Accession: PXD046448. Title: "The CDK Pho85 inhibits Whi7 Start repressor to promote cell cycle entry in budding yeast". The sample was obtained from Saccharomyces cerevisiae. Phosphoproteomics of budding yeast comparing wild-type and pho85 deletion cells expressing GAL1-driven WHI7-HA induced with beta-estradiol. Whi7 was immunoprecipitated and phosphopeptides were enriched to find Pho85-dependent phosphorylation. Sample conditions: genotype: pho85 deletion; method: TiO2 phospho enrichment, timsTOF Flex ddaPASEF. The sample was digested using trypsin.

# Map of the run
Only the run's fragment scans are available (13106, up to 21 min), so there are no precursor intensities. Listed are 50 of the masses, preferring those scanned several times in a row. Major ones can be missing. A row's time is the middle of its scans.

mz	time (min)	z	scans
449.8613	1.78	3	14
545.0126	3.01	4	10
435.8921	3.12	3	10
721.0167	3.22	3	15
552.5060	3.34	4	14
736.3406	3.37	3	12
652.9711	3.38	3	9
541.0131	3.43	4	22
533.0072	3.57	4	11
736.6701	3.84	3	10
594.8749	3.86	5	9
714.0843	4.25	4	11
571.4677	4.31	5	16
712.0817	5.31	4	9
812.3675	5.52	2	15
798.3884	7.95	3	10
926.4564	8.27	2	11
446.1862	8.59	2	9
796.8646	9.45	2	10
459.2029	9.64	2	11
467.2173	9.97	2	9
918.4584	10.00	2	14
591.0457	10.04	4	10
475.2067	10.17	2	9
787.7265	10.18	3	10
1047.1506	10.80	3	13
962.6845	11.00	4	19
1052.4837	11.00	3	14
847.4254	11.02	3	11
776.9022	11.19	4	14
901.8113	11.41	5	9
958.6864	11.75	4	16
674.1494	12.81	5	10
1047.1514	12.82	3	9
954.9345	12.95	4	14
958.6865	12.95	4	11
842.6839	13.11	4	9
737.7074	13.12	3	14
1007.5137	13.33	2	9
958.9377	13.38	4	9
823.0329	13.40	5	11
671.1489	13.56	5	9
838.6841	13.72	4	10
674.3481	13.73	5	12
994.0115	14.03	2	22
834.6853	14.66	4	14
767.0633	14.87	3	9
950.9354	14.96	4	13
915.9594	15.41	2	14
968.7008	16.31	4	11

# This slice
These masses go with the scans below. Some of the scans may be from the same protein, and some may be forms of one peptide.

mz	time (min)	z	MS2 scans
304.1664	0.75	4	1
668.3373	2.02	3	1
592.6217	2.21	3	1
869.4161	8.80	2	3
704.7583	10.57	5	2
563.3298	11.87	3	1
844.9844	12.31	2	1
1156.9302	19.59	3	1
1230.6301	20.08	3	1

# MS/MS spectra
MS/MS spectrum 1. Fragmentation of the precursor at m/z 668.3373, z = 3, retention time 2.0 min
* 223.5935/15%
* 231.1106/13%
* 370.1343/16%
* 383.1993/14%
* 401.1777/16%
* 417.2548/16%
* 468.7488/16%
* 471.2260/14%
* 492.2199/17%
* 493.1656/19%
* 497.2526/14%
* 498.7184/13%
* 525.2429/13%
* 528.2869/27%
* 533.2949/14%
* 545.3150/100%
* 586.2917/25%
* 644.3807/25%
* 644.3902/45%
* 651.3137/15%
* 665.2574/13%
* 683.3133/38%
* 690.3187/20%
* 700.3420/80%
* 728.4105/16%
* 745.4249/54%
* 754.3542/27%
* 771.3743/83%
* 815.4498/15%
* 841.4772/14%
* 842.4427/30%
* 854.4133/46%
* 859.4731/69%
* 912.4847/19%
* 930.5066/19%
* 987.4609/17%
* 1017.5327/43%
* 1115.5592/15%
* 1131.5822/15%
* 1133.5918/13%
Assigned peaks: 417.2548 [y(3)]; 545.3150 [y(4)]; 644.3807 [y(5)]; 745.4249 [y(6)]; 859.4731 [y(7)]; 930.5066 [y(8)]; 1017.5327 [y(9)]; 1131.5822 [y(10)]; 586.2917 [b(6)]; 700.3420 [b(7)]; 771.3743 [b(8)]; 528.2869 [y(4)-17]; 728.4105 [y(6)-17]; 842.4427 [y(7)-17]; 912.4847 [y(8)-18]; 497.2526 [b(5)-18]; 683.3133 [b(7)-17]; 754.3542 [b(8)-17]; 854.4133 [b(9)-18]; 401.1777 [int NNTA]
First choice: KGNNTANATNSANTVQKNR - 0.99
From: Suppressor protein STM1 (STM1, P39015)

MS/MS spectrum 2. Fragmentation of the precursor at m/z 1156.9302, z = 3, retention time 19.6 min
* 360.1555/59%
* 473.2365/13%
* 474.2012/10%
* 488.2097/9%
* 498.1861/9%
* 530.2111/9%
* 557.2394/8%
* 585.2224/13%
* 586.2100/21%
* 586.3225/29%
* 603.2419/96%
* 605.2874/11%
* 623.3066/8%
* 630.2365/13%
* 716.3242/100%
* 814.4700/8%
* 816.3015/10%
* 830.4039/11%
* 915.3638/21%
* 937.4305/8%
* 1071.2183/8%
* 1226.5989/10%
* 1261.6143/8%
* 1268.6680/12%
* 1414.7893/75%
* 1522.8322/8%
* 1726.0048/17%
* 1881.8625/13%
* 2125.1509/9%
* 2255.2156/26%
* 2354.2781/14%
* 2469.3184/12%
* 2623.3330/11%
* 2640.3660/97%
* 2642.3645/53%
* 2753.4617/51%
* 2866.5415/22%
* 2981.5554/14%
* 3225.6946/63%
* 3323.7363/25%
Assigned peaks: 623.3066 [y(6)]; 1414.7893 [y(13)]; 1726.0048 [y(16)]; 2255.2156 [y(21)]; 2354.2781 [y(22)]; 2469.3184 [y(23)]; 2640.3660 [y(25)]; 2753.4617 [y(26)]; 2866.5415 [y(27)]; 2981.5554 [y(28)]; 3225.6946 [y(30)]; 488.2097 [b(4)]; 603.2419 [b(5)]; 716.3242 [b(6)]; 605.2874 [y(6)-18]; 2623.3330 [y(25)-17]; 585.2224 [b(5)-18]; 586.2100 [b(5)-17]; 360.1555 [int PFD]; 473.2365 [int PFDL]; 474.2012 [int NPFD]; 586.3225 [int PFDLL]
First choice: (+42.01)-SNPFDLLGNDVEDADVVVLPPKEIVKSNTSSK - 0.90
From: Suppressor protein STM1 (STM1, P39015)

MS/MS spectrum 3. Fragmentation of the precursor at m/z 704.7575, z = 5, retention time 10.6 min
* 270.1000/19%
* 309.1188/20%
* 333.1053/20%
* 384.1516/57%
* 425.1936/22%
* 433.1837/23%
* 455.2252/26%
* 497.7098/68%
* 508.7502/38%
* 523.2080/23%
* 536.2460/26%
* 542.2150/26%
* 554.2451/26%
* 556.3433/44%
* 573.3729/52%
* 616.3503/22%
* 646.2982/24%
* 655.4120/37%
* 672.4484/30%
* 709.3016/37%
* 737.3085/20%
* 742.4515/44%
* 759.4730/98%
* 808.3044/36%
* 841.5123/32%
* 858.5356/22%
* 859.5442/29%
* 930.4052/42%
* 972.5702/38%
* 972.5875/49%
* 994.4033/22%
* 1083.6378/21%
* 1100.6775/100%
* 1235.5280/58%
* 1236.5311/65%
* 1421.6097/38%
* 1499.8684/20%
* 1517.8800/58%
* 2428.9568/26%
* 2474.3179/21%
Assigned peaks: 573.3729 [y(4)]; 672.4484 [y(5)]; 759.4730 [y(6)]; 858.5356 [y(7)]; 972.5875 [y(8)]; 1100.6775 [y(9)]; 1517.8800 [y(13)]; 737.3085 [b(6)]; 994.4033 [b(8)]; 497.7098 [b(8)^2]; 554.2451 [b(9)^2]; 1236.5311 [b(10)]; 1421.6097 [b(12)]; 556.3433 [y(4)-17]; 655.4120 [y(5)-17]; 742.4515 [y(6)-17]; 841.5123 [y(7)-17]; 1499.8684 [y(13)-18]; 536.2460 [b(5)-64]; 930.4052 [b(8)-64]; 384.1516 [int PGDN]
First choice: SVEM(+15.99)HHEQLEQGVPGDNVGFNVKNVSVK(+28.03)EIR - 0.30
From: Elongation factor 1-alpha (TEF1, P02994), if the peptide is right

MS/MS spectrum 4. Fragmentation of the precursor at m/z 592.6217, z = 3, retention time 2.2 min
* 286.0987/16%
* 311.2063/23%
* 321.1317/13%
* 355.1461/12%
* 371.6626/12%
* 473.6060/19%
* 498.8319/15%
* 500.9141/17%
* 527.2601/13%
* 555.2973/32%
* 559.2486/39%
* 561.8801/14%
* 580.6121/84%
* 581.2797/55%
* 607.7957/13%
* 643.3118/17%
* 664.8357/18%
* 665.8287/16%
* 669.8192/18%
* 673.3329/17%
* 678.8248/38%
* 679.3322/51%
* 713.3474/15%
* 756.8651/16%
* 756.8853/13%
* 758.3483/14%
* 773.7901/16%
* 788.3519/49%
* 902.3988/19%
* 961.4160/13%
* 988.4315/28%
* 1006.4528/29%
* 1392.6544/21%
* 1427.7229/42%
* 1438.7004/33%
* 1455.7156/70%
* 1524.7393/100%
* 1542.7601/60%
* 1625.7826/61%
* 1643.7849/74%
Assigned peaks: 559.2486 [b(5)]; 788.3519 [b(7)]; 902.3988 [b(8)]; 607.7957 [b(11)^2]; 643.3118 [b(12)^2]; 678.8248 [b(13)^2]; 1455.7156 [b(14)]; 1542.7601 [b(15)]; 1643.7849 [b(16)]; 669.8192 [b(13)-18^2]; 1438.7004 [b(14)-17]; 1524.7393 [b(15)-18]; 1625.7826 [b(16)-18]; 1427.7229 [a(14)]; 679.3322 [b(13)^2 13C]
First choice: ASREDQTNSKPAAVSTN - 0.99
From: Protein PET10 (PET10, P36139)

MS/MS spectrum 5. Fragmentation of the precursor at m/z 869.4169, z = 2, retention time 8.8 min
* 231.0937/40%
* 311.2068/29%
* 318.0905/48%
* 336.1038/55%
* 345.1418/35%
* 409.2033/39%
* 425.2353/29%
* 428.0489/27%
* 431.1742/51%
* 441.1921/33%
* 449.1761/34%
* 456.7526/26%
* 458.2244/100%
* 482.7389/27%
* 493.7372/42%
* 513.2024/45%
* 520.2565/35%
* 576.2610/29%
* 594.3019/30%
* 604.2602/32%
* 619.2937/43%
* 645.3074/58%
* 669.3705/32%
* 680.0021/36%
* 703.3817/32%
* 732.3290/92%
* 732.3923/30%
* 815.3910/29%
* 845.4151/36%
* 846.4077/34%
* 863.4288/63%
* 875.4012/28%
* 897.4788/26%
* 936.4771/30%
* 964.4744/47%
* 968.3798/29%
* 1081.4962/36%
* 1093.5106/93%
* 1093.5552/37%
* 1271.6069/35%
Assigned peaks: 336.1038 [y(3)]; 645.3074 [y(6)]; 875.4012 [y(8)]; 231.0937 [b(2)]; 458.2244 [b(4)]; 863.4288 [b(7)]; 964.4744 [b(8)]; 482.7389 [b(8)^2]; 1093.5106 [b(9)]; 318.0905 [y(3)-18]; 431.1742 [y(4)-18]; 441.1921 [b(4)-17]; 604.2602 [b(5)-17]; 845.4151 [b(7)-18]; 846.4077 [b(7)-17]; 1271.6069 [b(11)-18]; 936.4771 [a(8)]; 345.1418 [int NTE]
First choice: TELNYKNTEPVLDSD - 0.80

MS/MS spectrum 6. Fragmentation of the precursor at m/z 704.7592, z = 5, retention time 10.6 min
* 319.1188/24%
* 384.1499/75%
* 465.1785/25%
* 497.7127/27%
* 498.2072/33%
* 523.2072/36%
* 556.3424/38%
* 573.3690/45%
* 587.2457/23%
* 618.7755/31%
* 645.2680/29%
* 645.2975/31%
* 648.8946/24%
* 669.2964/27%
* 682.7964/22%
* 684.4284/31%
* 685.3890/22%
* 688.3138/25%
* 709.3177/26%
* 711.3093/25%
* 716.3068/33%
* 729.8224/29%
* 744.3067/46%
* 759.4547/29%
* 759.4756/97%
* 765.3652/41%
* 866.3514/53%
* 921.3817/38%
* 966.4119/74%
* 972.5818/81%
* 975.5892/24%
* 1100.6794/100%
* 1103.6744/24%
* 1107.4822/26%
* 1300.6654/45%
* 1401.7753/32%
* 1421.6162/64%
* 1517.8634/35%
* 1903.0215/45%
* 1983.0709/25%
Assigned peaks: 573.3690 [y(4)]; 759.4756 [y(6)]; 972.5818 [y(8)]; 1100.6794 [y(9)]; 1517.8634 [y(13)]; 759.4547 [y(13)^2]; 1903.0215 [y(17)]; 866.3514 [b(7)]; 497.7127 [b(8)^2]; 1107.4822 [b(9)]; 618.7755 [b(10)^2]; 682.7964 [b(11)^2]; 1421.6162 [b(12)]; 711.3093 [b(12)^2]; 556.3424 [y(4)-17]; 648.8946 [y(11)-17^2]; 1983.0709 [y(18)-17]; 384.1499 [int PGDN]
First choice: SVEM(+15.99)HHEQLEQGVPGDNVGFNVKNVSVK(+28.03)EIR - 0.30
From: Elongation factor 1-alpha (TEF1, P02994), if the peptide is right

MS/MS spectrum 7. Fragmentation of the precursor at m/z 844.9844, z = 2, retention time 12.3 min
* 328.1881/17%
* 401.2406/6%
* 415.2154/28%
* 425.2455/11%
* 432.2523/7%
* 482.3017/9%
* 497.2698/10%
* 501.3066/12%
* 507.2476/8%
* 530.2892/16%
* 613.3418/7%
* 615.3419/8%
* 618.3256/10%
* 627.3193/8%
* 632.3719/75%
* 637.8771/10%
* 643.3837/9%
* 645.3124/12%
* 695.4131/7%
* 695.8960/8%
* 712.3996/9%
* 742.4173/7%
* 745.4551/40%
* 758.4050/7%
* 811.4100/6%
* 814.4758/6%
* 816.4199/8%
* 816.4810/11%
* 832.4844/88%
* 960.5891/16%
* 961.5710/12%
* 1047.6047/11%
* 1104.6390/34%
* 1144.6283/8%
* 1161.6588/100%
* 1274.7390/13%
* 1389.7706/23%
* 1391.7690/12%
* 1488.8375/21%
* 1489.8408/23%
Assigned peaks: 432.2523 [y(4)]; 632.3719 [y(6)]; 745.4551 [y(7)]; 832.4844 [y(8)]; 960.5891 [y(9)]; 1047.6047 [y(10)]; 1104.6390 [y(11)]; 1161.6588 [y(12)]; 1274.7390 [y(13)]; 637.8771 [y(13)^2]; 1389.7706 [y(14)]; 1488.8375 [y(15)]; 415.2154 [b(4)]; 1144.6283 [b(12)]; 615.3419 [y(6)-17]; 814.4758 [y(8)-18]; 328.1881 [int LVN(+0.98)]; 401.2406 [int SISI]; 1489.8408 [y(15) 13C]
First choice: SLVN(+0.98)LGGSKSISISVAR - 0.99
From: Keratin, type II cytoskeletal 1 (KRT1, P04264, Homo sapiens) (or a close relative), a common contaminant

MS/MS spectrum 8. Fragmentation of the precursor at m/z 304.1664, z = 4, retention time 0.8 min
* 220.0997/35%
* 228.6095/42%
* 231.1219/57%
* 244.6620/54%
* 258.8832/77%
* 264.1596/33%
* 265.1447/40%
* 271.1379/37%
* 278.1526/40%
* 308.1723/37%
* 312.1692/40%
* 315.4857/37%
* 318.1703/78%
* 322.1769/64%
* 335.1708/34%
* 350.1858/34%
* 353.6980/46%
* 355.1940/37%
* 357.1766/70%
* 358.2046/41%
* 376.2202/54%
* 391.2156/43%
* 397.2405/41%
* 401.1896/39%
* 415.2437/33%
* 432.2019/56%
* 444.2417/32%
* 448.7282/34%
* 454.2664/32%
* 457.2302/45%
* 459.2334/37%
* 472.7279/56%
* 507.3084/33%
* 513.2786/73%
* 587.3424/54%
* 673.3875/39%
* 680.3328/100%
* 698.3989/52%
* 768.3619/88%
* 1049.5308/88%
Assigned peaks: 376.2202 [y(4)]; 513.2786 [y(5)]; 358.2046 [y(4)-18]; 1049.5308 [b(10)-18]
First choice: NHKHALHGTAK - 0.60
From: Large ribosomal subunit protein eL29 (RPL29, P05747), if the peptide is right

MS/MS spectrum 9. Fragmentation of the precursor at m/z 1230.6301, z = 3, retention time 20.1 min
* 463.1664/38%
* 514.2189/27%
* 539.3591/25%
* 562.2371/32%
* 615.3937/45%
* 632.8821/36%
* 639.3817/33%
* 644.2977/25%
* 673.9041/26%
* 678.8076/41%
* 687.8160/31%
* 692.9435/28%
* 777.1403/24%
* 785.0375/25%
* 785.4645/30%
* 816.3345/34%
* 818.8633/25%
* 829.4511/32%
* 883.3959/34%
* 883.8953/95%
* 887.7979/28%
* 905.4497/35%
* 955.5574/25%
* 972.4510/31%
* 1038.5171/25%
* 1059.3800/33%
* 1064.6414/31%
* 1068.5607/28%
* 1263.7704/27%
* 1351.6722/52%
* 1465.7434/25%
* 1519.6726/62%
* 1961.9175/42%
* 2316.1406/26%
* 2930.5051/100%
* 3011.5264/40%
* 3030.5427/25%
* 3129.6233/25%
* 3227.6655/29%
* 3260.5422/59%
Assigned peaks: 463.1664 [y(4)]; 562.2371 [y(5)]; 816.3345 [b(7)]; 514.2189 [b(9)^2]; 644.2977 [b(11)^2]; 687.8160 [b(12)^2]; 818.8633 [b(14)^2]; 883.3959 [b(15)^2]; 1961.9175 [b(17)]; 2930.5051 [b(27)]; 1465.7434 [b(27)^2]; 3227.6655 [b(30)]; 972.4510 [y(9)-17]; 1068.5607 [y(21)-17^2]; 678.8076 [b(12)-18^2]; 1519.6726 [b(13)-18]; 3011.5264 [b(28)-18]
First choice: NEEEDAKNPLFSYVEPVLVASAKGLQTVVVEEDA - 0.90
From: Large ribosomal subunit protein eL31A (RPL31A, P0C2H8) (or a close relative)

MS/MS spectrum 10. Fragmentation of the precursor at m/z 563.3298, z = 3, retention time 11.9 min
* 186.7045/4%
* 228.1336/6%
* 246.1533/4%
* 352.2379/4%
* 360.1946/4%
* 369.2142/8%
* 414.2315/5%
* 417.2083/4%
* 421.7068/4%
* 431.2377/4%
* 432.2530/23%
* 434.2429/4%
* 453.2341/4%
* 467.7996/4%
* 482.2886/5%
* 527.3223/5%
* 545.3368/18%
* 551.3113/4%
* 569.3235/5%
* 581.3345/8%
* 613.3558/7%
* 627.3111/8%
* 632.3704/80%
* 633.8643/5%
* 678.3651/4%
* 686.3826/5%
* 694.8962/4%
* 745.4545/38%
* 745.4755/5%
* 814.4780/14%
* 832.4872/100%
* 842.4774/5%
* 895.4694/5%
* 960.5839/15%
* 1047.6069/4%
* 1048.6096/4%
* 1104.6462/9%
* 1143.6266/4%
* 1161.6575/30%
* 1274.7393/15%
Compared with scan 7, this peptide measures about 0.99 Da lighter. Recurring here: scan 7's y(6), y(7), y(8), y(9), y(10), y(11), y(12) and y(13). Shifted by that mass: scan 7's b(4) to 414.2315, b(12) to 1143.6266.
Assigned peaks: 246.1533 [y(2)]; 432.2530 [y(4)]; 545.3368 [y(5)]; 632.3704 [y(6)]; 745.4545 [y(7)]; 832.4872 [y(8)]; 960.5839 [y(9)]; 1047.6069 [y(10)]; 1104.6462 [y(11)]; 1161.6575 [y(12)]; 581.3345 [y(12)^2]; 1274.7393 [y(13)]; 694.8962 [y(14)^2]; 414.2315 [b(4)]; 527.3223 [b(5)]; 1143.6266 [b(12)]; 814.4780 [y(8)-18]; 686.3826 [y(14)-17^2]; 228.1336 [int NL]; 1048.6096 [y(10) 13C]
First choice: SLVNLGGSKSISISVAR - 0.99
From: Keratin, type II cytoskeletal 1 (KRT1, P04264, Homo sapiens) (or a close relative), a common contaminant

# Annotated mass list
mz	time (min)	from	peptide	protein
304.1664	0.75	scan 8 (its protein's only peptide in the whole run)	NHKHALHGTAK (uncertain)	RPL29, if the peptide is right (rests on one peptide)
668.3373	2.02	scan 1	KGNNTANATNSANTVQKNR	STM1
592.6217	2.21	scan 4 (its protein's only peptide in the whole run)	ASREDQTNSKPAAVSTN	PET10 (rests on one peptide)
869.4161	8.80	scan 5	TELNYKNTEPVLDSD (uncertain)	-
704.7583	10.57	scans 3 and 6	SVEM(+15.99)HHEQLEQGVPGDNVGFNVKNVSVK(+28.03)EIR (only a guess)	TEF1, if the peptide is right
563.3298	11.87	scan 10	SLVNLGGSKSISISVAR	KRT1 of Homo sapiens (or a close relative), a contaminant
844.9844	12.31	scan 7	SLVN(+0.98)LGGSKSISISVAR	KRT1 of Homo sapiens (or a close relative), a contaminant
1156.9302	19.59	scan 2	(+42.01)-SNPFDLLGNDVEDADVVVLPPKEIVKSNTSSK	STM1
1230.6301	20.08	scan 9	NEEEDAKNPLFSYVEPVLVASAKGLQTVVVEEDA	RPL31A (or a close relative)

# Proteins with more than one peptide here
- Scans 1 and 2: 2 peptides of Suppressor protein STM1 (STM1, P39015). These scans cover residues 2-33 and 244-262 of its 273 residues.